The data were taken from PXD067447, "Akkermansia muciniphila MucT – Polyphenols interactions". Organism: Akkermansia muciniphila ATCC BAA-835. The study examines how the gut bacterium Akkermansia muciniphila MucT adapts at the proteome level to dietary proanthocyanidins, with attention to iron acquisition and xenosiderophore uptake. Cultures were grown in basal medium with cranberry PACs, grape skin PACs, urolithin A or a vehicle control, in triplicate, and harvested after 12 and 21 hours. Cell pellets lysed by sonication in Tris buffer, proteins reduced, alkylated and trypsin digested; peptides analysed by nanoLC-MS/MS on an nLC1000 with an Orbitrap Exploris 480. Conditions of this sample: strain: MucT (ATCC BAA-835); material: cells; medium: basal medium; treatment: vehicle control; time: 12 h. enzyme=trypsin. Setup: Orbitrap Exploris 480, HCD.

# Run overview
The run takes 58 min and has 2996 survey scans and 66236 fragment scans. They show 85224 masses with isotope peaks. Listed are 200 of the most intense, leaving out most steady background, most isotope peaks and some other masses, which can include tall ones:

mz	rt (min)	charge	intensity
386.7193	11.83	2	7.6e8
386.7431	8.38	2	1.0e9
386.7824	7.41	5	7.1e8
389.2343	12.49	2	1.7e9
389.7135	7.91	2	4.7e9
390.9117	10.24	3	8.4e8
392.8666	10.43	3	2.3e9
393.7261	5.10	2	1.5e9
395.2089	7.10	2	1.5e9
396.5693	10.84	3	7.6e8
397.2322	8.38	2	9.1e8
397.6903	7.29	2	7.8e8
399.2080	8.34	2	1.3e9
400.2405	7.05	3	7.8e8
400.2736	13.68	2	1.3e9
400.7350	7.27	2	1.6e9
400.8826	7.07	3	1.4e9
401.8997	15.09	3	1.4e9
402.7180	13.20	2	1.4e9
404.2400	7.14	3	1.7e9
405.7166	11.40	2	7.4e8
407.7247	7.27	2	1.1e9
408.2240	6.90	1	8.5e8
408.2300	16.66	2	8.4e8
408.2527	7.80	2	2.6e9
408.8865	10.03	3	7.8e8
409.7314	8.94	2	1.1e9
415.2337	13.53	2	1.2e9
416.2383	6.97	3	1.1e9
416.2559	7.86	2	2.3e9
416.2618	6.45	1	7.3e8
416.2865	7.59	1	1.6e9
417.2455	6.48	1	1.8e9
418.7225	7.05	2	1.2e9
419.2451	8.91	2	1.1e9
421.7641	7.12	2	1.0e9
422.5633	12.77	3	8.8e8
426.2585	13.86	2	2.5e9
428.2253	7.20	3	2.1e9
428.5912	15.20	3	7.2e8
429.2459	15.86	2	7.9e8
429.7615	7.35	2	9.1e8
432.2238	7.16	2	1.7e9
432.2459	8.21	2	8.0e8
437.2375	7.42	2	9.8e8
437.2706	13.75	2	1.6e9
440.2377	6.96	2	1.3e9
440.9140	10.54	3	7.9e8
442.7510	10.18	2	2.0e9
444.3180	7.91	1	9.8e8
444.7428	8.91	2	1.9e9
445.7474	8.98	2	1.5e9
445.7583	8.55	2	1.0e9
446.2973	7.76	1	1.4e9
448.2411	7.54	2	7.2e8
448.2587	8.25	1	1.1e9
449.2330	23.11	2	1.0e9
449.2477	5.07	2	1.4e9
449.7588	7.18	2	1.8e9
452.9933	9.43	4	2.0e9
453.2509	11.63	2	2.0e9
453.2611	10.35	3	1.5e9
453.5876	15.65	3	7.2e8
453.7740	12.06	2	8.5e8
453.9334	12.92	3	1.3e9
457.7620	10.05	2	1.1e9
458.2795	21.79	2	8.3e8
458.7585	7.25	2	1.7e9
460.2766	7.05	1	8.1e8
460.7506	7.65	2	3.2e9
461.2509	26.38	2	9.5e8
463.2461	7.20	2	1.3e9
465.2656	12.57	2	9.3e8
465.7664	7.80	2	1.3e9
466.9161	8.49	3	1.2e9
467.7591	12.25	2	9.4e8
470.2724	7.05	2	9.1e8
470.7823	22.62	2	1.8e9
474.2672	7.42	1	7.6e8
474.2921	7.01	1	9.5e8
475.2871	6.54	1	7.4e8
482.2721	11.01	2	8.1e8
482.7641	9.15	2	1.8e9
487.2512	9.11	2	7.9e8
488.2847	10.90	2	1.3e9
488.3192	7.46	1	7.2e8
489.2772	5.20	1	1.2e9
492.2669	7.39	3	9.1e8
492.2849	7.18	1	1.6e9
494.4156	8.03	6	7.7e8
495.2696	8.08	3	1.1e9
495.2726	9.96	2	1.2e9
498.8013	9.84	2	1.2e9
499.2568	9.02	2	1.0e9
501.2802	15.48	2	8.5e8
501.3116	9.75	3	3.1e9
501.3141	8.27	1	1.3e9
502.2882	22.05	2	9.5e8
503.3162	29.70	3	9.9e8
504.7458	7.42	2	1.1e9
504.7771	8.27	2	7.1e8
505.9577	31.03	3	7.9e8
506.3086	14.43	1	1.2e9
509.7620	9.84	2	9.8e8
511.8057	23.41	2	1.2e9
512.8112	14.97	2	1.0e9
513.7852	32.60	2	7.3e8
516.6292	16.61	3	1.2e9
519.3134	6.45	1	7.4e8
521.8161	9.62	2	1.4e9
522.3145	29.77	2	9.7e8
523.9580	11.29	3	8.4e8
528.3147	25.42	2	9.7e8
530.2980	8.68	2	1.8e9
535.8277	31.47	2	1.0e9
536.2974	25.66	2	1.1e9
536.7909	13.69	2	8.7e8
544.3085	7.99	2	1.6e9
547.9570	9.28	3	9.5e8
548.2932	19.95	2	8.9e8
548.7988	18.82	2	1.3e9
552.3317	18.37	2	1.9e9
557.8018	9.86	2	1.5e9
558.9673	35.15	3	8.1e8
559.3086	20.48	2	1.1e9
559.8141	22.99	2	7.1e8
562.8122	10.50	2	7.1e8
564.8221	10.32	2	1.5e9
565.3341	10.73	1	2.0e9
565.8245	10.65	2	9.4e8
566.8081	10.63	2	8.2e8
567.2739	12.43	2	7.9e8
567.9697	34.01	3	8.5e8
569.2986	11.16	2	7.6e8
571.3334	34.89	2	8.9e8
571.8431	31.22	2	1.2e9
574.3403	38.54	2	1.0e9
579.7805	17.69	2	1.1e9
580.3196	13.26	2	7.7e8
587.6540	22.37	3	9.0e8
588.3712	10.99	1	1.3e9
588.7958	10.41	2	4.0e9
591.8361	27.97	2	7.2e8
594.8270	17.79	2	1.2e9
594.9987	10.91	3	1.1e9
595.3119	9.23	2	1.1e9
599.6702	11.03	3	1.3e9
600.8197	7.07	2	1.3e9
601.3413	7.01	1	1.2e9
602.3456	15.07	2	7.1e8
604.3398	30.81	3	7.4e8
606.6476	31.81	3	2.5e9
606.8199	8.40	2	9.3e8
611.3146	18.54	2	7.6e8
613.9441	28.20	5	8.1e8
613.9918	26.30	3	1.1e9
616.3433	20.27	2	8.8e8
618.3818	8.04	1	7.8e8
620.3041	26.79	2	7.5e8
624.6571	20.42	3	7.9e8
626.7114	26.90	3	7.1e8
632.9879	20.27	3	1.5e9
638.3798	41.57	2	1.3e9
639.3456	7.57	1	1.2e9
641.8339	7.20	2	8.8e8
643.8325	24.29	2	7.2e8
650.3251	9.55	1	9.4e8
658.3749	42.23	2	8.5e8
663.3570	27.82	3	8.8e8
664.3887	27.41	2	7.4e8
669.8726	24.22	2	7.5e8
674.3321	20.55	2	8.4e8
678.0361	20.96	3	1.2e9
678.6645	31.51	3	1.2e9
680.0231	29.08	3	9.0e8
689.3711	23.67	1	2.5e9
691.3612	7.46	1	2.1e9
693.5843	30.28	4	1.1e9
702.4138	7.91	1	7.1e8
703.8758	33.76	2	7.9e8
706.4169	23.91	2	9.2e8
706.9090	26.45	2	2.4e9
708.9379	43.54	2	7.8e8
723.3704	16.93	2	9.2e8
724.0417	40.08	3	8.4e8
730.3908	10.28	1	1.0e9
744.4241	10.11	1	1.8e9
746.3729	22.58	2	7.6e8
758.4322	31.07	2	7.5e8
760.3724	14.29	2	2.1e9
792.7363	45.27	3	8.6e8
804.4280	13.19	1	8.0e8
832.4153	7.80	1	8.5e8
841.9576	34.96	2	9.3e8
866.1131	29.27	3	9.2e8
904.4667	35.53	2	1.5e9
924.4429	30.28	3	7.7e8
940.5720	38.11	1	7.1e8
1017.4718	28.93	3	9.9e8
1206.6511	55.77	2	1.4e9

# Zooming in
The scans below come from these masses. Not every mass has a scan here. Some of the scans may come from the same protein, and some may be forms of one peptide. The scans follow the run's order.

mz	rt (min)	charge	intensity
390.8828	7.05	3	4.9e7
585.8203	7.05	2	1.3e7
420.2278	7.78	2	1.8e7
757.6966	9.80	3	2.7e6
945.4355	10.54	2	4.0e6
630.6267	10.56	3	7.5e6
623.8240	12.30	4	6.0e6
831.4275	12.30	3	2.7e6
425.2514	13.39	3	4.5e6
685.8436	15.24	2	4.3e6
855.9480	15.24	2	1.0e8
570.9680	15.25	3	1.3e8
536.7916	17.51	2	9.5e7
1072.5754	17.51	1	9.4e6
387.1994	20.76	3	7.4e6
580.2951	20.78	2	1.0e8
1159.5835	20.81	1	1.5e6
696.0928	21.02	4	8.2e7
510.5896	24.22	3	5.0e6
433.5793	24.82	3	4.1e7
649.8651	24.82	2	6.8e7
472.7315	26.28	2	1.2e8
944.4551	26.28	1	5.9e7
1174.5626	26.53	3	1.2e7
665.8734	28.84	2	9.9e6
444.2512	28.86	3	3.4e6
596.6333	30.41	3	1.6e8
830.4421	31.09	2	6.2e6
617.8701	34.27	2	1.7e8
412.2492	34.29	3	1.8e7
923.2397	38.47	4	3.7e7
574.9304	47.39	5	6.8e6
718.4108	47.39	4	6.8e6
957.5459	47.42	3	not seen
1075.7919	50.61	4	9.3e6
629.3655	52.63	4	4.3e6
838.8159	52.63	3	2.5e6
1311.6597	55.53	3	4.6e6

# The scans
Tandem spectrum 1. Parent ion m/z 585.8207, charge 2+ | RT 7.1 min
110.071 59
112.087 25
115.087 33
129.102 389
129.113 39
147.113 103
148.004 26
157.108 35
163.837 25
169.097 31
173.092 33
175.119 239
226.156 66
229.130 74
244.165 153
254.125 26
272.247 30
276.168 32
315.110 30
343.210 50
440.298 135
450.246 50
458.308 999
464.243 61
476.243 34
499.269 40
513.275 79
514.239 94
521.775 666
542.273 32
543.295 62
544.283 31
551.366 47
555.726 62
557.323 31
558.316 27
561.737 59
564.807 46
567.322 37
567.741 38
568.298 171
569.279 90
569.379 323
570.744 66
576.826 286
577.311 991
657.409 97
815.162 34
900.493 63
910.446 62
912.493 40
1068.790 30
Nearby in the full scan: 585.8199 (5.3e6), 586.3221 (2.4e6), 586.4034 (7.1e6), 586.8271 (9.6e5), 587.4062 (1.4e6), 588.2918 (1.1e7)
Candidate: NRQDRVSAPK
Certainty: 0.90
Competing matches: nothing close
Fragment matches: imm. R-NH3 = 112.09; y1-H2O = 129.10; imm. R = 129.11; y1 = 147.11; y2-H2O = 226.16; y2 = 244.17; b2-NH3 = 254.13; int RVS = 343.21; b8^2 = 464.24; b4 = 514.24; prec-NH3^2 = 577.31; y6 = 657.41; y8 = 900.49; b8-NH3 = 910.45

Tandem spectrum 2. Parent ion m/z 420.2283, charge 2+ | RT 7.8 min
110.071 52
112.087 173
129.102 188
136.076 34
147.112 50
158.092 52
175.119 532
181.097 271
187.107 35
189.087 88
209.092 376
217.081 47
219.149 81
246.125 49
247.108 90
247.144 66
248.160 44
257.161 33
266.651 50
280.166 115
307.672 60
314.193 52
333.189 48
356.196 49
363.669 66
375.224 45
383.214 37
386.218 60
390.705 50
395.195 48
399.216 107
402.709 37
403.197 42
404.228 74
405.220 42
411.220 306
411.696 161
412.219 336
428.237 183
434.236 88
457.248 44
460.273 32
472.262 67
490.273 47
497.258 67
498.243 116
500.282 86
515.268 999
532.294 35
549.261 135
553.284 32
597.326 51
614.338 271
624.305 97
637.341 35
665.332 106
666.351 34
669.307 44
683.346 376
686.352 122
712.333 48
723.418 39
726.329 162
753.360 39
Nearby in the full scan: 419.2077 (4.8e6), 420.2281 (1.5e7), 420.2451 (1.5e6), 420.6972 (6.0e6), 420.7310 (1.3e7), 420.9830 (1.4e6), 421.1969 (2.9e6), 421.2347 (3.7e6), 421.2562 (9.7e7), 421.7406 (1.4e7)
Candidate: (-17.03)-QPVSNRR
Certainty: 0.90
Competing matches: nothing close
Fragment matches: imm. R-NH3 = 112.09; y1-NH3 = 158.09; y1 = 175.12; a2 = 181.10; int VS = 187.11; b2 = 209.09; y4^2 = 266.65; a3 = 280.17; y5-NH3^2 = 307.67; y2-NH3 = 314.19; y6-NH3^2 = 356.20; b4 = 395.20; prec-H2O^2 = 411.22; y3-NH3 = 428.24; int VSNR = 457.25; y4-NH3 = 515.27; y4 = 532.29; y5-NH3 = 614.34; a6 = 637.34; b6 = 665.33

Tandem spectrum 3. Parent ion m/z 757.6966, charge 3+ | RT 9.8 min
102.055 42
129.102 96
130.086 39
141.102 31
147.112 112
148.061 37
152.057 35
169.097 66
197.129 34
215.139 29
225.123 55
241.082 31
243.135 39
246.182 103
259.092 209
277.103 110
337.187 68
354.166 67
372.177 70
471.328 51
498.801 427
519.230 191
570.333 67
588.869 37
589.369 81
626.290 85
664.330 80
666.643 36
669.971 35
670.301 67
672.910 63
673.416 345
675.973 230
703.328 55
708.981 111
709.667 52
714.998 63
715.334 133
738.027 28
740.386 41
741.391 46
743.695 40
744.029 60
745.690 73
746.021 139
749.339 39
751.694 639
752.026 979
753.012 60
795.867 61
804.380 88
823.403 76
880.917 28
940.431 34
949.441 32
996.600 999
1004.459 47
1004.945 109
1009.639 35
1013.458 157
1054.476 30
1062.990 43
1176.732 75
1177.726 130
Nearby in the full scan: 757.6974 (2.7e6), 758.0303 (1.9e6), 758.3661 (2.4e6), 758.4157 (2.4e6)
Candidate: QPREDRAPREEQDSMAEVK
Certainty: 0.90
Competing matches: nothing close
Fragment matches: imm. E = 102.06; y1-H2O = 129.10; y1-NH3 = 130.09; y1 = 147.11; y2 = 246.18; b5 = 626.29; y6 = 664.33; prec-H2O^3 = 751.69; prec-NH3^3 = 752.03; b13-NH3^2 = 795.87; b13^2 = 804.38; y14^2 = 823.40; y15^2 = 880.92; b16-NH3^2 = 940.43; b17-H2O^2 = 1004.46; b17-NH3^2 = 1004.95; b17^2 = 1013.46; b18-NH3^2 = 1054.48; b18^2 = 1062.99

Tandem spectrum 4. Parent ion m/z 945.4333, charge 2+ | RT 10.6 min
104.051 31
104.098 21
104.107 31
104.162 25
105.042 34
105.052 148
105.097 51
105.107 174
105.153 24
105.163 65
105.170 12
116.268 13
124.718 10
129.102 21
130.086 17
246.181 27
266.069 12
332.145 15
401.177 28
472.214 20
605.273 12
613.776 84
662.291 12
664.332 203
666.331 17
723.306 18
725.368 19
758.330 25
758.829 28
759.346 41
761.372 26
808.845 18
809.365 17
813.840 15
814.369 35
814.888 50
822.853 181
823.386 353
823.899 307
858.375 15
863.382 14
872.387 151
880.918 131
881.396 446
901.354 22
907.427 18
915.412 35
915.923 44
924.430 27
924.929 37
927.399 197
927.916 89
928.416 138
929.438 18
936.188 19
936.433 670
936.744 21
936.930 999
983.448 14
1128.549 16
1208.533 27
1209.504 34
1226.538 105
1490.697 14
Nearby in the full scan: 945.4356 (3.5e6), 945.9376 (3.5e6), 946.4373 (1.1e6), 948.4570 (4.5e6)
Relative to scan 3, the neutral mass is about 381.22 Da lighter. Shared peaks include scan 3's y2, y6, y14^2 and y15^2. Shifted by that mass, divided by the ion's charge: scan 3's b13^2 to 613.78 (b10^2 here), b17^2 to 822.85 (b14^2 here), b18^2 to 872.39 (b15^2 here).
Candidate: EDRAPREEQDSMAEVK
Certainty: 0.99
Competing matches: nothing close
Fragment matches: imm. M = 104.05; y1-H2O = 129.10; y1-NH3 = 130.09; y2 = 246.18; b3 = 401.18; b4 = 472.21; b10^2 = 613.78; y6 = 664.33; b6 = 725.37; b13^2 = 758.33; b13^2+i = 758.83; b14-H2O^2 = 813.84; y14-NH3^2 = 814.89; b14^2 = 822.85; y14^2 = 823.39; b15-H2O^2 = 863.38; b15^2 = 872.39; y15^2 = 880.92; y8 = 907.43; prec-H2O^2 = 936.43; prec-NH3^2 = 936.93; b8 = 983.45; b10-H2O = 1208.53; b10-NH3 = 1209.50; b10 = 1226.54

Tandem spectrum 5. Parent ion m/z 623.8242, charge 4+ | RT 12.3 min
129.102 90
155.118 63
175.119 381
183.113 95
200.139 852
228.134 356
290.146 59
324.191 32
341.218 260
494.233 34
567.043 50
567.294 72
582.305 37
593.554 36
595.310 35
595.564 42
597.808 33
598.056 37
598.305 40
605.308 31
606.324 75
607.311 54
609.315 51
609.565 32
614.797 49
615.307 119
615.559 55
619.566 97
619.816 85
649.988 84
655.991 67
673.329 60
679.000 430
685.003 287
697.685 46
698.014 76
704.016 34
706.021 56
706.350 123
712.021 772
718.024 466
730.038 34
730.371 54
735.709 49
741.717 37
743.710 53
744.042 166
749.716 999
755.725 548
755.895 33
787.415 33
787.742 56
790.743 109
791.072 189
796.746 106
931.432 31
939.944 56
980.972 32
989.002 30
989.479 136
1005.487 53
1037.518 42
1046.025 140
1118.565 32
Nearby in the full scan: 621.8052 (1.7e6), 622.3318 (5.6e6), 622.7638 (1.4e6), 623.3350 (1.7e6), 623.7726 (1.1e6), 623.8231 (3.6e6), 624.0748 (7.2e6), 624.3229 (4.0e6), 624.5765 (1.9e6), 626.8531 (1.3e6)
Candidate: NLLVSGANERQEQPRQPREDR
Certainty: 0.85
Competing matches: anything else (0.15)
Fragment matches: y1 = 175.12; a2 = 200.14; b2 = 228.13; y2 = 290.15; b3-NH3 = 324.19; b3 = 341.22; y19^4 = 567.04; y19^4+i = 567.29; y9-H2O^2 = 582.31; y20^4 = 595.31; y20^4+i = 595.56; prec-NH3^4 = 619.57; prec-NH3^4+i = 619.82; y16^3 = 655.99; y17^3 = 685.00; y18^3 = 718.02; y19^3 = 755.73

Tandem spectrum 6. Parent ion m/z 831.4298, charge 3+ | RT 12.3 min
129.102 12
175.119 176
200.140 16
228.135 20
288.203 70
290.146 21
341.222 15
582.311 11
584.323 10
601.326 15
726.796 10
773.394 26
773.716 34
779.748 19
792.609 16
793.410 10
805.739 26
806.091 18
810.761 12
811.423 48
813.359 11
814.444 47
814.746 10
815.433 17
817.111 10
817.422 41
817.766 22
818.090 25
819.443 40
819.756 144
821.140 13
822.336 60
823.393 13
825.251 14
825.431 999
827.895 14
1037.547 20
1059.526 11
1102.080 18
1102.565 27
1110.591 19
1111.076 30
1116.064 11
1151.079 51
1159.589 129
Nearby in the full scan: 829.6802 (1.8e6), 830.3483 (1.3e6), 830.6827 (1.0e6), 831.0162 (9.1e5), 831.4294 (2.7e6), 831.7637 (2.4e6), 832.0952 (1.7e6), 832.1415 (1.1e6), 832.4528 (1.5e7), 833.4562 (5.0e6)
Same neutral mass as scan 5, at another charge and at about the same time. Shared peaks include that scan's b2, b3, y1 and y2.
Candidate: NLLVSGANERQEQPRQPREDR
Certainty: 0.75
Competing matches: anything else (0.25)
Fragment matches: y1 = 175.12; a2 = 200.14; b2 = 228.14; y2 = 290.15; b3 = 341.22; y9-H2O^2 = 582.31; prec-H2O^3 = 825.43; b18^2 = 1037.55; b19^2 = 1102.08; b20-NH3^2 = 1151.08; b20^2 = 1159.59

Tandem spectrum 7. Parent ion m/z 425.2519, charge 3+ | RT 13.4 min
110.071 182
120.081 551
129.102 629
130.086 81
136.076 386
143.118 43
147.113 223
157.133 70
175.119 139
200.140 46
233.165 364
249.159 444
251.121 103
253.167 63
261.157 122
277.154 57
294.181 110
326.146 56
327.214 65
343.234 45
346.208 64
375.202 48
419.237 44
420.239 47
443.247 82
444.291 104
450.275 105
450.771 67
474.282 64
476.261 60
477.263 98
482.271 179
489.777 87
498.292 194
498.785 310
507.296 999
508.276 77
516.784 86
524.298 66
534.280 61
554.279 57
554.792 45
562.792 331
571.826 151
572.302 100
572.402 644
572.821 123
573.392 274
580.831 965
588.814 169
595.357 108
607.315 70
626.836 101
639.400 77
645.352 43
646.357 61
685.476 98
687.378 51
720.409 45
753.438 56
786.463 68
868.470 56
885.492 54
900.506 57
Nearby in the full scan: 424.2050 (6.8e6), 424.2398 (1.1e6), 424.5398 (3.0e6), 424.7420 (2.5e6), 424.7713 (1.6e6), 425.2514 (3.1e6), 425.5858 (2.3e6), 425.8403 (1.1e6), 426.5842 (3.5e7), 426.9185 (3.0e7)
Candidate: LFGIRPSKNNK
Certainty: 0.99
Competing matches: nothing close
Fragment matches: imm. F = 120.08; y1-H2O = 129.10; y1-NH3 = 130.09; y1 = 147.11; a2 = 233.17; b2 = 261.16; b5^2 = 294.18; int GIR = 327.21; y3 = 375.20; b8^2 = 450.28; int FGIR = 474.28; b9-H2O^2 = 498.29; b9-NH3^2 = 498.79; b9^2 = 507.30; y10-H2O^2 = 571.83; y10^2 = 580.83; y6 = 687.38; b7-H2O = 753.44

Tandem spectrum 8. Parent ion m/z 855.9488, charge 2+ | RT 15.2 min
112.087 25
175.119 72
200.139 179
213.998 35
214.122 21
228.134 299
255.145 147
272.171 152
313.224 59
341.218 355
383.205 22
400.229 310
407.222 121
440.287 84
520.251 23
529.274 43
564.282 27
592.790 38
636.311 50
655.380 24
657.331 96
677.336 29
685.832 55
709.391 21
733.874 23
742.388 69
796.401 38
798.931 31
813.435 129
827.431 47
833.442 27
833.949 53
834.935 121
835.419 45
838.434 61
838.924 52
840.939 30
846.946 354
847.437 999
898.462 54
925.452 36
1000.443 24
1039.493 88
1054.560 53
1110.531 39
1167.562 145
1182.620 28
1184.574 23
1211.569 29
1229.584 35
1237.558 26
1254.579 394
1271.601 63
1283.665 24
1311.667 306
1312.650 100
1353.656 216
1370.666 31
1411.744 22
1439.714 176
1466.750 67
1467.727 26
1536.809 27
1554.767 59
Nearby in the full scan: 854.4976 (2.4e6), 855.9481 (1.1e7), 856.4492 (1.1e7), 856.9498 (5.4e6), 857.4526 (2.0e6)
Against scan 5, the neutral mass is about 781.38 Da lighter. The peaks in common include scan 5's b2, b3 and y1.
Candidate: NLLVSGANERQEQPR
Certainty: 0.99
Competing matches: nothing close
Fragment matches: imm. R-NH3 = 112.09; y1 = 175.12; a2 = 200.14; b2 = 228.13; y2-NH3 = 255.15; y2 = 272.17; a3 = 313.22; b3 = 341.22; y3-NH3 = 383.21; y3 = 400.23; b4 = 440.29; y8-NH3^2 = 520.25; y4 = 529.27; y9^2 = 564.28; y10^2 = 592.79; y11^2 = 636.31; b7 = 655.38; y5 = 657.33; y12-NH3^2 = 677.34; y12^2 = 685.83; y13-NH3^2 = 733.87; y13^2 = 742.39; y6-NH3 = 796.40; y14^2 = 798.93; y6 = 813.44; prec-H2O^2 = 846.95; prec-NH3^2 = 847.44; b9 = 898.46; y7-NH3 = 925.45; y8-NH3 = 1039.49; b10 = 1054.56; y9-NH3 = 1110.53; y10-NH3 = 1167.56; b11 = 1182.62; y10 = 1184.57; y11-NH3 = 1254.58; y11 = 1271.60; a12 = 1283.67; b12 = 1311.67; y12-NH3 = 1353.66; y12 = 1370.67; b13 = 1439.71; y13-NH3 = 1466.75

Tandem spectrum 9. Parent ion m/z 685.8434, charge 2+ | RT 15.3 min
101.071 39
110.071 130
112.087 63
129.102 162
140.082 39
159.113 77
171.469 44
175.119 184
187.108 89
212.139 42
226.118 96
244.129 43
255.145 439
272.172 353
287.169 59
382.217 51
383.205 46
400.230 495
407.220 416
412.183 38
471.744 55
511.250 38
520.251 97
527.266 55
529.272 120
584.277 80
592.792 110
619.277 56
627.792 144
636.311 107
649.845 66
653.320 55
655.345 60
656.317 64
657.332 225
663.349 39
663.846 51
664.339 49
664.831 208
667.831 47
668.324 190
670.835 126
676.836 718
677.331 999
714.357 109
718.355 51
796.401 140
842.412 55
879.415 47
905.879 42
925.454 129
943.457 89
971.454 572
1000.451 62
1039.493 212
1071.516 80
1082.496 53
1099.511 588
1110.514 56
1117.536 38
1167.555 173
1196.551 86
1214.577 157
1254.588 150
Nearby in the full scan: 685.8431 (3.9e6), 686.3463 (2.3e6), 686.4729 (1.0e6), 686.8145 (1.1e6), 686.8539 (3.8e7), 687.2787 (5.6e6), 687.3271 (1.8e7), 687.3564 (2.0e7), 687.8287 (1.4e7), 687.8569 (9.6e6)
Against scan 8, this peptide measures about 340.21 Da lighter. The two peak together, so the shorter may have broken off the longer in the ion source. Recurring here: that scan's y1, y2, y3, y4, y5, y10^2 and y11^2. Moved by the same mass: that scan's b10 to 714.36 (b7 here), b11 to 842.41 (b8 here), b12 to 971.45 (b9 here), b13 to 1099.51 (b10 here).
Candidate: VSGANERQEQPR
Certainty: 0.99
Competing matches: nothing close
Fragment matches: imm. Q = 101.07; imm. R-NH3 = 112.09; a2 = 159.11; y1 = 175.12; b2 = 187.11; b3-H2O = 226.12; b3 = 244.13; y2-NH3 = 255.15; y2 = 272.17; y3-H2O = 382.22; y3-NH3 = 383.21; y3 = 400.23; y6^2 = 407.22; b5-NH3 = 412.18; y7^2 = 471.74; y8-NH3^2 = 520.25; y4 = 529.27; y10-NH3^2 = 584.28; y10^2 = 592.79; y11-NH3^2 = 627.79; y11^2 = 636.31; y5 = 657.33; prec-H2O^2 = 676.84; prec-NH3^2 = 677.33; b7 = 714.36; y6-NH3 = 796.40; b8 = 842.41; y7-NH3 = 925.45; a9 = 943.46; b9 = 971.45; y8-NH3 = 1039.49; a10 = 1071.52; b10 = 1099.51; y10-NH3 = 1167.56; y11-NH3 = 1254.59

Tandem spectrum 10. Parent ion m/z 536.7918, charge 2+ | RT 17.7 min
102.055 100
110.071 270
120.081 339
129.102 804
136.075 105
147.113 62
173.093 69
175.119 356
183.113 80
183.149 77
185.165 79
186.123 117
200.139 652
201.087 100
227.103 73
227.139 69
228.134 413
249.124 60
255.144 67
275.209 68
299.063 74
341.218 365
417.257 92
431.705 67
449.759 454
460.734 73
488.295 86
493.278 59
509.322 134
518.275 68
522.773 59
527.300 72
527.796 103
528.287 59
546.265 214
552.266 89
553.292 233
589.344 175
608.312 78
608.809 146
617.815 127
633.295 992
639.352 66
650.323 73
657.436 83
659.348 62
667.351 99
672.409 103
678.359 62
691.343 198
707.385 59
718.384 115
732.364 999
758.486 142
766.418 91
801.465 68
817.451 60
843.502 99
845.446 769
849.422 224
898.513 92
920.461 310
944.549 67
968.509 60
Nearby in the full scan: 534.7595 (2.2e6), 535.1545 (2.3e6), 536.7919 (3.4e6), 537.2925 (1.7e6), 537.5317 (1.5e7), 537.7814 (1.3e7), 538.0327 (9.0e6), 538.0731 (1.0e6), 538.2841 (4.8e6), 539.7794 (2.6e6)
Relative to scan 8, this peptide measures about 638.31 Da lighter. Shared peaks include that scan's b2, b3 and y1. Moved by the same mass: scan 8's y10 to 546.27 (y5 here), y11 to 633.30 (y6 here), y12 to 732.36 (y7 here).
Candidate: NLLVSGANER
Certainty: 0.99
Competing matches: nothing close
Fragment matches: imm. E = 102.06; y1 = 175.12; a2 = 200.14; b2 = 228.13; b3 = 341.22; y5 = 546.27; y6 = 633.30; y7 = 732.36; y8 = 845.45
Likely interfering peptide: NGERPLVFEGKAMETANKR/4 at m/z 537.53, with y3 = 417.26; y4 = 488.30; y5 = 589.34; b6 = 667.35; y6 = 718.38; b7 = 766.42; y7 = 849.42; y8 = 920.46

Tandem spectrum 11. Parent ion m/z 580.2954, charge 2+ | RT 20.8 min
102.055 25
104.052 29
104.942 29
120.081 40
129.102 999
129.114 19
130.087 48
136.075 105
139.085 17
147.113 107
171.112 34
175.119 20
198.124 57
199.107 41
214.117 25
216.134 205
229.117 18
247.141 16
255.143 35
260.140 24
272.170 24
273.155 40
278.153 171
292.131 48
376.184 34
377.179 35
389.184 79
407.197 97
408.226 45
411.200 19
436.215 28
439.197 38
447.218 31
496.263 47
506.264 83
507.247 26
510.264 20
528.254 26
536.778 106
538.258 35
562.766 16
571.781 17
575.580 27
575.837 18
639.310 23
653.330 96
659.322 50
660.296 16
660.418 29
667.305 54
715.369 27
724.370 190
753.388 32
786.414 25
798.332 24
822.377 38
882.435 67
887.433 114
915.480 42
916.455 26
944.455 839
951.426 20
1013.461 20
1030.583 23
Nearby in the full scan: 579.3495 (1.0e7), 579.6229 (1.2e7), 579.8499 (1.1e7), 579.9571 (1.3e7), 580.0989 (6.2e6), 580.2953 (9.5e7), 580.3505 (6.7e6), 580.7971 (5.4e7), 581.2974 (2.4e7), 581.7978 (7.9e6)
Candidate: SKGYAFVEMK
Certainty: 0.99
Competing matches: nothing close
Fragment matches: imm. E = 102.06; imm. M = 104.05; imm. F = 120.08; y1-H2O = 129.10; y1-NH3 = 130.09; imm. Y = 136.08; y1 = 147.11; b2-H2O = 198.12; b2-NH3 = 199.11; b2 = 216.13; int VE = 229.12; b3-H2O = 255.14; y2-H2O = 260.14; b3 = 273.16; y2 = 278.15; int GYA = 292.13; int FVE = 376.18; y3-H2O = 389.18; y3 = 407.20; a4 = 408.23; b4 = 436.22; int GYAF = 439.20; y4 = 506.26; y9^2 = 536.78; prec-NH3^2 = 571.78; y5 = 653.33; y6 = 724.37; b7 = 753.39; b8 = 882.44; y7 = 887.43; y8 = 944.46

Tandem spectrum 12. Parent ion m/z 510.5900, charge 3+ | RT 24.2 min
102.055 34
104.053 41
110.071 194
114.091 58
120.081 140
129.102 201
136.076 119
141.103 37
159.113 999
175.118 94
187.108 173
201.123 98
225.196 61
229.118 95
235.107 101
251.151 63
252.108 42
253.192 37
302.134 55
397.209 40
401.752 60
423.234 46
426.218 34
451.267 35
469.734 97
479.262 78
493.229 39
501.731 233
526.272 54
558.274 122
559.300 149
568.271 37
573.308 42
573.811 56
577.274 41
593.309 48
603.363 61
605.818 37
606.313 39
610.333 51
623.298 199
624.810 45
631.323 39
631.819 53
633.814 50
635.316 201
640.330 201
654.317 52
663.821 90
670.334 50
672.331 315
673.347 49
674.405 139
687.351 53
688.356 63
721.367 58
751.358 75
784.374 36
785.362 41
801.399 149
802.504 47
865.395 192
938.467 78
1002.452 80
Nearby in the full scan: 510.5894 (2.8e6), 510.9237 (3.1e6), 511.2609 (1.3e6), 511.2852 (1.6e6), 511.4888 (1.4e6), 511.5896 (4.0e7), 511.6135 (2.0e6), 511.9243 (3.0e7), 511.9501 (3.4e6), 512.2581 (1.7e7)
Candidate: SVDILHNQPFM(+15.99)GR
Certainty: 0.99
Competing matches: nothing close
Fragment matches: imm. M = 104.05; imm. H = 110.07; imm. F = 120.08; a2 = 159.11; y1 = 175.12; b2 = 187.11; int DI-CO = 201.12; int DI = 229.12; int LH = 251.15; int HN = 252.11; b3 = 302.13; b4-H2O = 397.21; y8-CH4SO^2 = 469.73; int DILH = 479.26; y8^2 = 501.73; y9-CH4SO^2 = 526.27; y9^2 = 558.27; y5-CH4SO = 559.30; y5 = 623.30; y11-CH4SO^2 = 640.33; y11-NH3^2 = 663.82; y11^2 = 672.33; y6 = 751.36; y7-CH4SO = 801.40; y7 = 865.40; y8 = 1002.45
Likely interfering peptide: NAKEPNMLPDTFR/3 at m/z 511.59, with y3 = 423.23; y5 = 635.32; b6 = 654.32; b7 = 785.36

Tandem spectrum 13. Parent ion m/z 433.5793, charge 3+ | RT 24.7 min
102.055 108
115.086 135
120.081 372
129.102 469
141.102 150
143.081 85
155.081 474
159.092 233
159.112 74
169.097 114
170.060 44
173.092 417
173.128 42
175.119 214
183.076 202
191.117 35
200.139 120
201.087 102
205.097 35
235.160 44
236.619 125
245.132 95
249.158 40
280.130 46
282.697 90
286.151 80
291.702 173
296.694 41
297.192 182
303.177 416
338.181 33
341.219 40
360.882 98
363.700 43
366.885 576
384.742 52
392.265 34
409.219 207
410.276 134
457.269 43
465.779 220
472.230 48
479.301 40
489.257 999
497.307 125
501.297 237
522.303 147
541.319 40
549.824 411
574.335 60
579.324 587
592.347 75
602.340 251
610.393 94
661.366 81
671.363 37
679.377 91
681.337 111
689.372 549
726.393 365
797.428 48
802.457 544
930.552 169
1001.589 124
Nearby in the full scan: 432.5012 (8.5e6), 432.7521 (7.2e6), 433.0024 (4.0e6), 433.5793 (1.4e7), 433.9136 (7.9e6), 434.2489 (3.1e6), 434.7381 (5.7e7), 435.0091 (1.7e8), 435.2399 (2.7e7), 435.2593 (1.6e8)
Candidate: EAPAKLSLWQR
Certainty: 0.99
Competing matches: nothing close
Fragment matches: a1 = 102.06; int AP-CO = 141.10; imm. W = 159.09; int AP = 169.10; a2 = 173.09; y1 = 175.12; b2-H2O = 183.08; int AK = 200.14; b2 = 201.09; y3-NH3^2 = 236.62; y3^2 = 245.13; b3-H2O = 280.13; y2-NH3 = 286.15; int PAK = 297.19; y2 = 303.18; y9^3 = 366.89; int PAKL = 410.28; y7-NH3^2 = 457.27; y7^2 = 465.78; y3-NH3 = 472.23; y3 = 489.26; int PAKLS = 497.31; y8^2 = 501.30; y9^2 = 549.82; b6-H2O = 592.35; y4 = 602.34; int PAKLSL = 610.39; y5-H2O = 671.36; b7-H2O = 679.38; y5 = 689.37; y6 = 802.46; y7 = 930.55; y8 = 1001.59

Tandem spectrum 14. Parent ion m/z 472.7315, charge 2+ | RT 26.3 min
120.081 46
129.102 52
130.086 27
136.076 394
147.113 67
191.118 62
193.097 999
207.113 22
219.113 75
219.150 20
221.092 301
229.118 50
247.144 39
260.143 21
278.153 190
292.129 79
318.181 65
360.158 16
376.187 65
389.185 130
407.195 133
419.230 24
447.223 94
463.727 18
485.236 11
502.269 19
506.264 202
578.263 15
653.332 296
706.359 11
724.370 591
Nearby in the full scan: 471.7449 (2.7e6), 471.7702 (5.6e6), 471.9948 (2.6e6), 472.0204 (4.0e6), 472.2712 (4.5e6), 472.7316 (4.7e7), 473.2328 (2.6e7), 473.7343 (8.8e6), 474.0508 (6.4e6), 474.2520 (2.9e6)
Relative to scan 11, this peptide measures about 215.13 Da lighter. The peaks in common include that scan's y1, y2, y3, y4, y5 and y6. Shifted by that mass: that scan's b4 to 221.09 (b2 here).
Candidate: GYAFVEMK
Certainty: 0.99
Competing matches: nothing close
Fragment matches: imm. F = 120.08; y1-H2O = 129.10; y1-NH3 = 130.09; imm. Y = 136.08; y1 = 147.11; int AF-CO = 191.12; a2 = 193.10; int AF = 219.11; int FV-CO = 219.15; b2 = 221.09; int VE = 229.12; int FV = 247.14; y2-H2O = 260.14; y2 = 278.15; b3 = 292.13; int AFV = 318.18; int VEM = 360.16; int FVE = 376.19; y3-H2O = 389.19; y3 = 407.20; int AFVE = 447.22; prec-H2O^2 = 463.73; y4 = 506.26; y5 = 653.33; y6-H2O = 706.36; y6 = 724.37

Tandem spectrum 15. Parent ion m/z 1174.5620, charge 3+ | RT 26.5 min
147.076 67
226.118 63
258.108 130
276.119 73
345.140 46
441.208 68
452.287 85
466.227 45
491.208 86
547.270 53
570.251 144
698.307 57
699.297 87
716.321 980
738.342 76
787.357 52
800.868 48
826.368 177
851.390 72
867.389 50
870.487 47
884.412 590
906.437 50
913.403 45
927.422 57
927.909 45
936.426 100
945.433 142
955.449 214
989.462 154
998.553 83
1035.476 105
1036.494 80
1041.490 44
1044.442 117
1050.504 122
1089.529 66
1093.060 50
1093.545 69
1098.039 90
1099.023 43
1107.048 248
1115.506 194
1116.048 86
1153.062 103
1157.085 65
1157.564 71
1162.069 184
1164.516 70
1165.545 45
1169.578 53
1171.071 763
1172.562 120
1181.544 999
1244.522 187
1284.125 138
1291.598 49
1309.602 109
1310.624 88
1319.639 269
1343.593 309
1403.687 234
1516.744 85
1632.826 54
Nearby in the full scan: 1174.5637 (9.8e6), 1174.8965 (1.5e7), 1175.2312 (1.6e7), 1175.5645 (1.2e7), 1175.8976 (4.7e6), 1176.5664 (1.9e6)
Candidate: APREEQDSMAEVKETSTPLLQPEAPAPQSQEQ
Certainty: 0.99
Competing matches: nothing close
Fragment matches: y1 = 147.08; int QP = 226.12; y2-H2O = 258.11; y2 = 276.12; int SQE = 345.14; int PQSQ = 441.21; int PLLQ = 452.29; int PEAPA = 466.23; y4 = 491.21; int PQSQE = 570.25; y6-H2O = 698.31; y6-NH3 = 699.30; y6 = 716.32; y7 = 787.36; b14^2 = 800.87; b7 = 826.37; b15^2 = 851.39; y8-NH3 = 867.39; y8 = 884.41; b8 = 913.40; b17-H2O^2 = 936.43; b17^2 = 945.43; y9 = 955.45; b19-H2O^2 = 1041.49; b9 = 1044.44; b19^2 = 1050.50; b20-H2O^2 = 1098.04; b20^2 = 1107.05; b21-H2O^2 = 1162.07; y11-NH3 = 1164.52; b21^2 = 1171.07; y11 = 1181.54; b11 = 1244.52; b23^2 = 1284.13; y12-H2O = 1291.60; y12 = 1309.60; b24-H2O^2 = 1310.62; b24^2 = 1319.64; b12 = 1343.59; b26^2 = 1403.69; y15 = 1632.83

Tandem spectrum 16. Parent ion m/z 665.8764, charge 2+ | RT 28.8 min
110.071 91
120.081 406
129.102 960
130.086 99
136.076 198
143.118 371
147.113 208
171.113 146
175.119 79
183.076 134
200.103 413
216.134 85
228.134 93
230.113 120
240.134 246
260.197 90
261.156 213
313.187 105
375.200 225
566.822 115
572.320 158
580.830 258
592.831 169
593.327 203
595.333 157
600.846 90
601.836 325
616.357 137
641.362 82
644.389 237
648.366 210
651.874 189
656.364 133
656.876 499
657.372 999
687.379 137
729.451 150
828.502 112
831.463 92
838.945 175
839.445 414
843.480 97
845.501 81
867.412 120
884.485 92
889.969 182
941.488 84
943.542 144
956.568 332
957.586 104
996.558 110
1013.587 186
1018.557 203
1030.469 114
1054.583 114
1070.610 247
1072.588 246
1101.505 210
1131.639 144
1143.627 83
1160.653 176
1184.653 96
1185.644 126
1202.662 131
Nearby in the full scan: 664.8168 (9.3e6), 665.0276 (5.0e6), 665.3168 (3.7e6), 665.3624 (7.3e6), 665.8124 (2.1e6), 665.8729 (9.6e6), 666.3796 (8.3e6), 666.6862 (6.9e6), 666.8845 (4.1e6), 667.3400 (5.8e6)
Against scan 7, this peptide measures about 57.00 Da heavier. The peaks in common include that scan's y1, y6 and y10^2.
Candidate: GLFGIRPSKNNK
Certainty: 0.90
Competing matches: nothing close
Fragment matches: imm. F = 120.08; y1-H2O = 129.10; y1-NH3 = 130.09; a2 = 143.12; y1 = 147.11; b2 = 171.11; int SK = 216.13; y2 = 261.16; int PSK = 313.19; b4 = 375.20; y5-H2O = 572.32; y10^2 = 580.83; b11^2 = 592.83; b11^2+i = 593.33; b6 = 644.39; prec-H2O^2 = 656.88; prec-NH3^2 = 657.37; y6 = 687.38; y7 = 843.48; b9 = 956.57; y9-NH3 = 996.56; y9 = 1013.59; b10 = 1070.61; y10-NH3 = 1143.63; y10 = 1160.65; b11 = 1184.65

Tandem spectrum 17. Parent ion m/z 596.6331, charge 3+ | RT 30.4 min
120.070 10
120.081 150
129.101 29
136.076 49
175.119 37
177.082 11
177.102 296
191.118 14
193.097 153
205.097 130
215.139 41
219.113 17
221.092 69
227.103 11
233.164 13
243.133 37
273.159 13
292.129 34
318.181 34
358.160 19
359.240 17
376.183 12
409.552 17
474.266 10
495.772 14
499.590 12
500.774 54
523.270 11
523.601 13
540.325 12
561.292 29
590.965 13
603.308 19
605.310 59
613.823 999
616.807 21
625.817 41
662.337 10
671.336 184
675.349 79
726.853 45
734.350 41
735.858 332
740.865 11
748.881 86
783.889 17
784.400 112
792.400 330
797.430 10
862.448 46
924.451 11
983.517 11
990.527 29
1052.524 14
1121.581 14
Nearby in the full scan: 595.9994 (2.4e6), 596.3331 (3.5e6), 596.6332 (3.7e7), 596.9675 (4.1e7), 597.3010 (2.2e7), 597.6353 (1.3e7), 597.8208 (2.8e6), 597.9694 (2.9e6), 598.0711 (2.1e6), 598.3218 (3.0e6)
Compared with scan 14, the neutral mass is about 843.43 Da heavier. The peaks in common include scan 14's b2 and b3. Moved by the same mass: that scan's y2 to 1121.58 (y9 here).
Candidate: GYAFVEMKKMEDAIR
Certainty: 0.99
Competing matches: nothing close
Fragment matches: imm. F = 120.08; imm. Y = 136.08; y1 = 175.12; a2 = 193.10; b2 = 221.09; b3 = 292.13; int AFV = 318.18; y3 = 359.24; y4 = 474.27; y8^2 = 495.77; y12^3 = 499.59; y13^3 = 523.27; y13^3+i = 523.60; y9^2 = 561.29; y5 = 603.31; y10-H2O^2 = 616.81; y10^2 = 625.82; y11^2 = 675.35; y6 = 734.35; y12^2 = 748.88; y13^2 = 784.40; y7 = 862.45; y9 = 1121.58

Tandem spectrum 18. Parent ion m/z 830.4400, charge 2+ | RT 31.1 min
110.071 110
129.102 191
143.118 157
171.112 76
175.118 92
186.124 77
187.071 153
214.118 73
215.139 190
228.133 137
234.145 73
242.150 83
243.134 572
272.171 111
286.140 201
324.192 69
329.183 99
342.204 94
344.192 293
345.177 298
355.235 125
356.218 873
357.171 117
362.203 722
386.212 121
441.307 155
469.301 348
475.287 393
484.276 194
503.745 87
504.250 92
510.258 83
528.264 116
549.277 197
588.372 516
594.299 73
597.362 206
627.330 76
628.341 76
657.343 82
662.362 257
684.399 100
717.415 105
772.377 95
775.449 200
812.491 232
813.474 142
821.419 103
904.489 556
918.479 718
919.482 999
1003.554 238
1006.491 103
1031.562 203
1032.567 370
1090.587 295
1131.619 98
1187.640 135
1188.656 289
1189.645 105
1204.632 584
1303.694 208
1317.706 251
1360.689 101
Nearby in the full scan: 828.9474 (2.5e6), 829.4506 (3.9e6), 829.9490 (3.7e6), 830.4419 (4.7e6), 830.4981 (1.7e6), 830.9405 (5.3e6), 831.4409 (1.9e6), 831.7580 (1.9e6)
Candidate: GIGEVNSVEIIYNPR
Certainty: 0.99
Competing matches: nothing close
Fragment matches: a2 = 143.12; b2 = 171.11; y1 = 175.12; b3 = 228.13; y2 = 272.17; int GEV = 286.14; a4 = 329.18; int EII = 356.22; b4 = 357.17; y3 = 386.21; y4 = 549.28; y10-NH3^2 = 594.30; y5 = 662.36; y6 = 775.45; prec-H2O^2 = 821.42; y7 = 904.49; y8 = 1003.55; y9 = 1090.59; y10 = 1204.63; y11 = 1303.69
Likely interfering peptide: ELVEGVLPQVQQYR/2 at m/z 829.45, with b2 = 243.13; b3 = 342.20; b5 = 528.26; b6 = 627.33; y7 = 918.48; y8 = 1031.56

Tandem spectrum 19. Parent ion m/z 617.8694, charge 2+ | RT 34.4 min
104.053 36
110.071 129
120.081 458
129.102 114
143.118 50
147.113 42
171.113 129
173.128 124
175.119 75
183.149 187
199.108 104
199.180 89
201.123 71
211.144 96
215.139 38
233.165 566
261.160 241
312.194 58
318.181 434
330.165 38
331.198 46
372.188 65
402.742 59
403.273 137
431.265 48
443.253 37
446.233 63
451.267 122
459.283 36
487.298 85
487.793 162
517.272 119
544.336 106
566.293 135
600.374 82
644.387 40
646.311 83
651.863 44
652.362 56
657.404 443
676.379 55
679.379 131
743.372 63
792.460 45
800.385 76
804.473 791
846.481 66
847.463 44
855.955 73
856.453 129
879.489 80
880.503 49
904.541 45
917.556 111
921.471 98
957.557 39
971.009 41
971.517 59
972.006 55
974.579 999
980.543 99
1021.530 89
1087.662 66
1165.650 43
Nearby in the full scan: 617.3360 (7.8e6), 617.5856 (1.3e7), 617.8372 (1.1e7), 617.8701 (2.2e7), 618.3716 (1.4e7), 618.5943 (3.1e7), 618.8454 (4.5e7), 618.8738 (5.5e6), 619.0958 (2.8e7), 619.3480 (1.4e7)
Candidate: FLGLFGIRPSK
Certainty: 0.99
Competing matches: nothing close
Fragment matches: imm. F = 120.08; y1-H2O = 129.10; int LG-CO = 143.12; y1 = 147.11; int LG = 171.11; a2 = 233.17; b2 = 261.16; b3 = 318.18; y3 = 331.20; y7^2 = 402.74; a4 = 403.27; b4 = 431.27; y8^2 = 459.28; y4 = 487.30; y9^2 = 487.79; y10^2 = 544.34; y6 = 657.40; y7 = 804.47; b8 = 904.54; y8 = 917.56; y9-NH3 = 957.56; y9 = 974.58; y10 = 1087.66
Likely interfering peptide: TPIITVMGHVDHGKTSLLDYIR/4 at m/z 617.33, with y1 = 175.12; b2 = 199.11; b3 = 312.19; y3 = 451.27; y4 = 566.29; y5 = 679.38; y6 = 792.46; y7 = 879.49; y8 = 980.54; y10 = 1165.65

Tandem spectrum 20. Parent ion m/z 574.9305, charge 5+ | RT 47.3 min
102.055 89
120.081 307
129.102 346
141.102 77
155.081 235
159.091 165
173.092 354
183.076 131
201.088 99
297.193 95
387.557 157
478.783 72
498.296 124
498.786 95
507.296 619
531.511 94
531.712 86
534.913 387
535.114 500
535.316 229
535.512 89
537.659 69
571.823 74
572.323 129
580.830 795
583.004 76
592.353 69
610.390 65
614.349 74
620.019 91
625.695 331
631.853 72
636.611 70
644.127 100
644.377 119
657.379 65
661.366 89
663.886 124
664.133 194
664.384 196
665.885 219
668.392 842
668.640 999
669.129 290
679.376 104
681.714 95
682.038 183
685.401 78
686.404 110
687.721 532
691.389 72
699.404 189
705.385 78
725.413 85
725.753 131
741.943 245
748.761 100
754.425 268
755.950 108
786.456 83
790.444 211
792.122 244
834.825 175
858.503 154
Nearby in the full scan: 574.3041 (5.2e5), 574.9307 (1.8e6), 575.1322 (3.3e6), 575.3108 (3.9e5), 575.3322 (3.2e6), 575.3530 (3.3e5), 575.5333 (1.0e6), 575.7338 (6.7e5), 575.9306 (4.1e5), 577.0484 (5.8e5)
Candidate: EAPAKLSLWQRFLGLFGIRPSKNNK
Certainty: 0.99
Competing matches: nothing close
Fragment matches: a1 = 102.06; imm. F = 120.08; y1-H2O = 129.10; imm. W = 159.09; a2 = 173.09; b2-H2O = 183.08; b2 = 201.09; int PAK = 297.19; y10^3 = 387.56; y8^2 = 478.78; y9-H2O^2 = 498.30; b9^2 = 498.79; y9^2 = 507.30; y23^5 = 534.91; y23^5+i = 535.11; y23^5+2i = 535.32; y23^5+3i = 535.51; y10-H2O^2 = 571.82; y5-H2O = 572.32; y10^2 = 580.83; y15^3 = 583.00; b6-H2O = 592.35; int PAKLSL = 610.39; b16^3 = 620.02; y16^3 = 625.70; b11-H2O^2 = 631.85; y12-NH3^2 = 657.38; y12^2 = 665.89; b7-H2O = 679.38; y17^3 = 687.72; b12-H2O^2 = 705.39; y18^3 = 725.41; y18^3+i = 725.75; y19^3 = 754.43; b14-H2O^2 = 790.44; y20^3 = 792.12; y21^3 = 834.83; y22^3 = 858.50

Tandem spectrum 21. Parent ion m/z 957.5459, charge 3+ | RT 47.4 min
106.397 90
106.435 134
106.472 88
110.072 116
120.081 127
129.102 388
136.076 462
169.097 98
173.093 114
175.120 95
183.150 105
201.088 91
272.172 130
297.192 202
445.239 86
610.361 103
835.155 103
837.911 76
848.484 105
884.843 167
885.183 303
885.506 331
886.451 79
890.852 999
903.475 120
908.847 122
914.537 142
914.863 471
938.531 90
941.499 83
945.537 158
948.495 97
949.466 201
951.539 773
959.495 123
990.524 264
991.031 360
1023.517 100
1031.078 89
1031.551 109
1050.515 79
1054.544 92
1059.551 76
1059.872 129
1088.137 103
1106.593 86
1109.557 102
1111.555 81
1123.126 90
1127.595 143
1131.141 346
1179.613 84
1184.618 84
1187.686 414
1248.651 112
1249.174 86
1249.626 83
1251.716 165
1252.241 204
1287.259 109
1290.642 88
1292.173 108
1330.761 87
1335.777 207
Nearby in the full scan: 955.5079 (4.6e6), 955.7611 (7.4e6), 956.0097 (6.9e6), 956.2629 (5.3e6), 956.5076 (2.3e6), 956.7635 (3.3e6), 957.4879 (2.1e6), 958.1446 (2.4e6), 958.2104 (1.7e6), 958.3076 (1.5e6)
Compared with scan 13, this peptide measures about 1571.90 Da heavier. Recurring here: scan 13's b2. Shifted by that mass, divided by the ion's charge: scan 13's y3^2 to 1031.08 (y17^2 here), y7^2 to 1251.72 (y21^2 here), y8^2 to 1287.26 (y22^2 here), y9^2 to 1335.78 (y23^2 here), y9^3 to 890.85 (y23^3 here).
Candidate: EAPAKLSLWQRFLGLFGIRPSKNNK
Certainty: 0.90
Competing matches: nothing close
Fragment matches: imm. F = 120.08; y1-H2O = 129.10; a2 = 173.09; b2 = 201.09; int PAK = 297.19; b6 = 610.36; y23^3 = 890.85; y24^3 = 914.54; prec-H2O^3 = 951.54; y17^2 = 1031.08; b10-H2O = 1106.59; y19^2 = 1131.14; y20^2 = 1187.69; y21^2 = 1251.72; y22^2 = 1287.26; y12 = 1330.76; y23^2 = 1335.78

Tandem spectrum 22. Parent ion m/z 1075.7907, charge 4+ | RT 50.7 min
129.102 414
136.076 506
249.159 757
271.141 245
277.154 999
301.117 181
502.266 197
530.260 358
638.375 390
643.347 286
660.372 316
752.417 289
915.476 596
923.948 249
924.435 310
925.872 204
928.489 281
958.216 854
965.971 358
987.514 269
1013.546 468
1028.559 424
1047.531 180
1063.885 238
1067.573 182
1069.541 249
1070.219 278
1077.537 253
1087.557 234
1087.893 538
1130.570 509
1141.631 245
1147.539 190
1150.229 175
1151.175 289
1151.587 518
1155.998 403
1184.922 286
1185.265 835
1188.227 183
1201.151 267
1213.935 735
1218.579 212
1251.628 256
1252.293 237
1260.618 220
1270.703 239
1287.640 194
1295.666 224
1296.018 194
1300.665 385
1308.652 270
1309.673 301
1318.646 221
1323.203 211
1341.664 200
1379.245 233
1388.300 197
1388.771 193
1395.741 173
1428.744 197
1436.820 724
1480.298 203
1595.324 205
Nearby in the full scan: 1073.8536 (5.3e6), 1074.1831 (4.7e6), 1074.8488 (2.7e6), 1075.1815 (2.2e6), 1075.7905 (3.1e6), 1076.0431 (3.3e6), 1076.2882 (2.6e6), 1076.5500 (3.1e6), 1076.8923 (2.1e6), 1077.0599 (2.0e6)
Candidate: LYVGNLSYEATESDLEDVFKGIGEVNSVEIIYNPRTHK picked at isotope +1
Certainty: 0.85
Competing matches: anything else (0.15)
Fragment matches: y1-H2O = 129.10; imm. Y = 136.08; a2 = 249.16; int VGN = 271.14; b2 = 277.15; b5-NH3 = 530.26; y5 = 638.38; b6-NH3 = 643.35; b6 = 660.37; y6 = 752.42; y7 = 915.48; y16^2 = 928.49; y18^2 = 1013.55; y8 = 1028.56; y28^3 = 1063.89; y29^3 = 1087.56; y29^3+i = 1087.89; y30^3 = 1130.57; y9 = 1141.63; y31^3 = 1184.92; y31^3+i = 1185.27; y32^3 = 1213.94; y33^3 = 1251.63; y10 = 1270.70; y35^3 = 1308.65; y36^3 = 1341.66; y24^2 = 1379.25; y28^2 = 1595.32

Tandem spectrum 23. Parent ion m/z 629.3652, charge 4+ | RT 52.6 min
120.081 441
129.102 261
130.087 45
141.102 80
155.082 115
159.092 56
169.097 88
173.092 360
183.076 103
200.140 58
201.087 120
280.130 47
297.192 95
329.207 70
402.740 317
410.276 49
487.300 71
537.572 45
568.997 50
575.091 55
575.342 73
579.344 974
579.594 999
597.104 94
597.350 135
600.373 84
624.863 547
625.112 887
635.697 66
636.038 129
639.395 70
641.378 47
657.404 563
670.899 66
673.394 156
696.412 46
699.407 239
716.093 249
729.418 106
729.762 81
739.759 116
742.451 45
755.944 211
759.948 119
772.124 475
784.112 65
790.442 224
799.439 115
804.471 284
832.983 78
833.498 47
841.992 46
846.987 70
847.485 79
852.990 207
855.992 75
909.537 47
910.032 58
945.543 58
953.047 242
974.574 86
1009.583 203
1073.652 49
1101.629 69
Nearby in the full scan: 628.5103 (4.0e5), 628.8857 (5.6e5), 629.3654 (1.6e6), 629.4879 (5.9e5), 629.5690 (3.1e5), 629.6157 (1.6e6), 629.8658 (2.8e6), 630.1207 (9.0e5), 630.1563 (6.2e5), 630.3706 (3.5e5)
Relative to scan 21, this peptide measures about 356.18 Da lighter. Shared peaks include scan 21's b2. Shifted by that mass, divided by the ion's charge: scan 21's y12 to 974.57 (y9 here), y17^2 to 852.99 (y14^2 here), y19^2 to 953.05 (y16^2 here), y20^2 to 1009.58 (y17^2 here), y23^3 to 772.12 (y20^3 here).
Candidate: EAPAKLSLWQRFLGLFGIRPSK
Certainty: 0.99
Competing matches: nothing close
Fragment matches: imm. F = 120.08; y1-H2O = 129.10; y1-NH3 = 130.09; int AP-CO = 141.10; imm. W = 159.09; int AP = 169.10; a2 = 173.09; b2-H2O = 183.08; int AK = 200.14; b2 = 201.09; b3-H2O = 280.13; int PAK = 297.19; y6^2 = 329.21; y7^2 = 402.74; int PAKL = 410.28; y4 = 487.30; y14^3 = 569.00; y20^4 = 579.34; y20^4+i = 579.59; y21^4 = 597.10; y21^4+i = 597.35; y5 = 600.37; prec-H2O^4 = 624.86; prec-NH3^4 = 625.11; y16^3 = 635.70; y6-H2O = 639.40; y6 = 657.40; y17^3 = 673.39; y18^3 = 716.09; y13^2 = 759.95; y20^3 = 772.12; b14-H2O^2 = 790.44; b14^2 = 799.44; y7 = 804.47; b15-H2O^2 = 846.99; b15-NH3^2 = 847.49; y14^2 = 852.99; b15^2 = 855.99; y15^2 = 909.54; y15^2+i = 910.03; y16^2 = 953.05; y9 = 974.57; y17^2 = 1009.58; y18^2 = 1073.65

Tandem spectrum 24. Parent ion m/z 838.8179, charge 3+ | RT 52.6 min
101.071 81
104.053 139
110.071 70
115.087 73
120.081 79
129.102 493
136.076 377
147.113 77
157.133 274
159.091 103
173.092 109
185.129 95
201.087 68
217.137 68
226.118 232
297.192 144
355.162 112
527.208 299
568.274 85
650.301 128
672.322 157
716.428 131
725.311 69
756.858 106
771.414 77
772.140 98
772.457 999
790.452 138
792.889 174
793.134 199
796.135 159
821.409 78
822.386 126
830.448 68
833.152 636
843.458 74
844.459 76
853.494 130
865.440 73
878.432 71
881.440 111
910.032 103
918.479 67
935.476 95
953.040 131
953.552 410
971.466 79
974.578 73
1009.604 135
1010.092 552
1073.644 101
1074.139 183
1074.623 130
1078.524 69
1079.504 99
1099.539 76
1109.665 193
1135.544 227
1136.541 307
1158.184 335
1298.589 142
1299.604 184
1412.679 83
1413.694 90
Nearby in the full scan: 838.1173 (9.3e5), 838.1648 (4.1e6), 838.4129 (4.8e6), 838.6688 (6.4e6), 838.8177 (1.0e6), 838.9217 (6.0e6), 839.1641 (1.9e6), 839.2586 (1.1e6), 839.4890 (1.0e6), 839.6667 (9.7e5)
Same neutral mass as scan 23, at another charge and at about the same time. Shared peaks include that scan's b2, y9, y16^2, y17^2 and y18^2.
Candidate: EAPAKLSLWQRFLGLFGIRPSK
Certainty: 0.90
Competing matches: nothing close
Fragment matches: imm. Q = 101.07; imm. F = 120.08; y1-H2O = 129.10; y1 = 147.11; imm. W = 159.09; a2 = 173.09; b2 = 201.09; b14-H2O^2 = 790.45; prec-NH3^3 = 833.15; y14-NH3^2 = 844.46; y16^2 = 953.04; y9 = 974.58; y17^2 = 1009.60; y18^2 = 1073.64; y18^2+i = 1074.14

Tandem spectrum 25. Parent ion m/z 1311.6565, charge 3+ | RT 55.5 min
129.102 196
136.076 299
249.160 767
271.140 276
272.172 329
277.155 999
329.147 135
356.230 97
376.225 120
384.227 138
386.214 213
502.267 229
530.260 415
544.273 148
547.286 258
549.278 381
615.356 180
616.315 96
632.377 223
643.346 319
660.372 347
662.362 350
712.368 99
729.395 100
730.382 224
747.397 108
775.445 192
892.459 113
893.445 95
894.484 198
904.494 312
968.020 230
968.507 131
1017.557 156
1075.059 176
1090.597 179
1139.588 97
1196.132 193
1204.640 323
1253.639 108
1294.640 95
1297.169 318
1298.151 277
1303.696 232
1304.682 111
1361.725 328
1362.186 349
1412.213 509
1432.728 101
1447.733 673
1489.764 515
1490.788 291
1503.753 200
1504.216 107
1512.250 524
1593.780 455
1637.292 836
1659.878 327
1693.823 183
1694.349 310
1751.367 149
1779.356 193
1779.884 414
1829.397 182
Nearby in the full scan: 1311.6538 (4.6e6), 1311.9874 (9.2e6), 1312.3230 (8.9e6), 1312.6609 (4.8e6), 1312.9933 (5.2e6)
Against scan 18, the neutral mass is about 2273.08 Da heavier. Recurring here: scan 18's y3, y4, y5, y6, y7, y9, y10 and y11.
Candidate: LYVGNLSYEATESDLEDVFKGIGEVNSVEIIYNPR
Certainty: 0.99
Competing matches: nothing close
Fragment matches: imm. Y = 136.08; a2 = 249.16; int VGN = 271.14; y2 = 272.17; b2 = 277.16; int KGIG = 356.23; b3 = 376.23; int VGNL = 384.23; y3 = 386.21; b5-NH3 = 530.26; b5 = 547.29; y4 = 549.28; a6 = 632.38; b6-NH3 = 643.35; b6 = 660.37; y5 = 662.36; b7-H2O = 729.40; b7-NH3 = 730.38; b7 = 747.40; y6 = 775.45; b8-H2O = 892.46; b8-NH3 = 893.45; y16^2 = 894.48; y7 = 904.49; y17^2 = 968.02; y18^2 = 1017.56; y19^2 = 1075.06; y9 = 1090.60; y20^2 = 1139.59; y21^2 = 1196.13; y10 = 1204.64; y22^2 = 1253.64; y23^2 = 1297.17; y11 = 1303.70; y25^2 = 1412.21; y12 = 1432.73; y26^2 = 1447.73; y13 = 1489.76; y27-NH3^2 = 1503.75; y27^2 = 1512.25; y28^2 = 1593.78; y29^2 = 1637.29; y15 = 1659.88; y30^2 = 1693.82; y32^2 = 1779.36

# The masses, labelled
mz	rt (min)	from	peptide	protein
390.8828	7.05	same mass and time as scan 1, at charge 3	NRQDRVSAPK	RNP-1 like RNA-binding protein (B2UQR4)
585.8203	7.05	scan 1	NRQDRVSAPK	RNP-1 like RNA-binding protein (B2UQR4)
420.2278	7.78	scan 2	(-17.03)-QPVSNRR	RNP-1 like RNA-binding protein (B2UQR4)
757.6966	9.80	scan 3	QPREDRAPREEQDSMAEVK	RNP-1 like RNA-binding protein (B2UQR4)
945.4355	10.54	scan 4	EDRAPREEQDSMAEVK	RNP-1 like RNA-binding protein (B2UQR4)
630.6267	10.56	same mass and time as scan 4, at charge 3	EDRAPREEQDSMAEVK	RNP-1 like RNA-binding protein (B2UQR4)
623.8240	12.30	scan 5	NLLVSGANERQEQPRQPREDR	RNP-1 like RNA-binding protein (B2UQR4)
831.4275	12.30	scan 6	NLLVSGANERQEQPRQPREDR (uncertain)	RNP-1 like RNA-binding protein (B2UQR4), if the peptide is right
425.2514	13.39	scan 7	LFGIRPSKNNK	RNP-1 like RNA-binding protein (B2UQR4)
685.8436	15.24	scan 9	VSGANERQEQPR	RNP-1 like RNA-binding protein (B2UQR4)
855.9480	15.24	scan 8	NLLVSGANERQEQPR	RNP-1 like RNA-binding protein (B2UQR4)
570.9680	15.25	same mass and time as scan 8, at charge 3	NLLVSGANERQEQPR	RNP-1 like RNA-binding protein (B2UQR4)
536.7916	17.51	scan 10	NLLVSGANER	RNP-1 like RNA-binding protein (B2UQR4)
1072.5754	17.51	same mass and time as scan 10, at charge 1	NLLVSGANER	RNP-1 like RNA-binding protein (B2UQR4)
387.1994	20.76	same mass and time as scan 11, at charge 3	SKGYAFVEMK	RNP-1 like RNA-binding protein (B2UQR4)
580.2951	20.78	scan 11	SKGYAFVEMK	RNP-1 like RNA-binding protein (B2UQR4)
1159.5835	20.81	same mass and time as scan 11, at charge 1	SKGYAFVEMK	RNP-1 like RNA-binding protein (B2UQR4)
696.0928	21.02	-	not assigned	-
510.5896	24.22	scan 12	SVDILHNQPFM(+15.99)GR	RNP-1 like RNA-binding protein (B2UQR4)
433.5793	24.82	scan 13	EAPAKLSLWQR	RNP-1 like RNA-binding protein (B2UQR4)
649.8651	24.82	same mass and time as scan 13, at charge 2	EAPAKLSLWQR	RNP-1 like RNA-binding protein (B2UQR4)
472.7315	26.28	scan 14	GYAFVEMK	RNP-1 like RNA-binding protein (B2UQR4)
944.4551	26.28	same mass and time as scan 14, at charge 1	GYAFVEMK	RNP-1 like RNA-binding protein (B2UQR4)
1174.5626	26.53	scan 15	APREEQDSMAEVKETSTPLLQPEAPAPQSQEQ	RNP-1 like RNA-binding protein (B2UQR4)
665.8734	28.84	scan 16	GLFGIRPSKNNK	RNP-1 like RNA-binding protein (B2UQR4)
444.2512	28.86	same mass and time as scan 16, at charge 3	GLFGIRPSKNNK	RNP-1 like RNA-binding protein (B2UQR4)
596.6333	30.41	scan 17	GYAFVEMKKMEDAIR	RNP-1 like RNA-binding protein (B2UQR4)
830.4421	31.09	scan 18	GIGEVNSVEIIYNPR	RNP-1 like RNA-binding protein (B2UQR4)
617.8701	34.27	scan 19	FLGLFGIRPSK	RNP-1 like RNA-binding protein (B2UQR4)
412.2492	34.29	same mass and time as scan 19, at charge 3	FLGLFGIRPSK	RNP-1 like RNA-binding protein (B2UQR4)
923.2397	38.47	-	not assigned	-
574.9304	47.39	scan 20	EAPAKLSLWQRFLGLFGIRPSKNNK	RNP-1 like RNA-binding protein (B2UQR4)
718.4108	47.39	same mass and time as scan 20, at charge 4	EAPAKLSLWQRFLGLFGIRPSKNNK	RNP-1 like RNA-binding protein (B2UQR4)
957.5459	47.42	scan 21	EAPAKLSLWQRFLGLFGIRPSKNNK	RNP-1 like RNA-binding protein (B2UQR4)
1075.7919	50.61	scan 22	LYVGNLSYEATESDLEDVFKGIGEVNSVEIIYNPRTHK picked at isotope +1	RNP-1 like RNA-binding protein (B2UQR4)
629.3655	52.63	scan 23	EAPAKLSLWQRFLGLFGIRPSK	RNP-1 like RNA-binding protein (B2UQR4)
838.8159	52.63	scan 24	EAPAKLSLWQRFLGLFGIRPSK	RNP-1 like RNA-binding protein (B2UQR4)
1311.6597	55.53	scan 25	LYVGNLSYEATESDLEDVFKGIGEVNSVEIIYNPR	RNP-1 like RNA-binding protein (B2UQR4)

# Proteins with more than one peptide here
- Scans 1, 2, 3, 4, 5, 7, 8, 9, 10, 11, 12, 13, 14, 15, 16, 17, 18, 19, 20, 21, 22, 23, 24 and 25: 22 peptides of RNP-1 like RNA-binding protein (Amuc_0967, B2UQR4). These scans cover residues 42-66 and 84-221 of its 221 residues. Scan 6 may belong here too.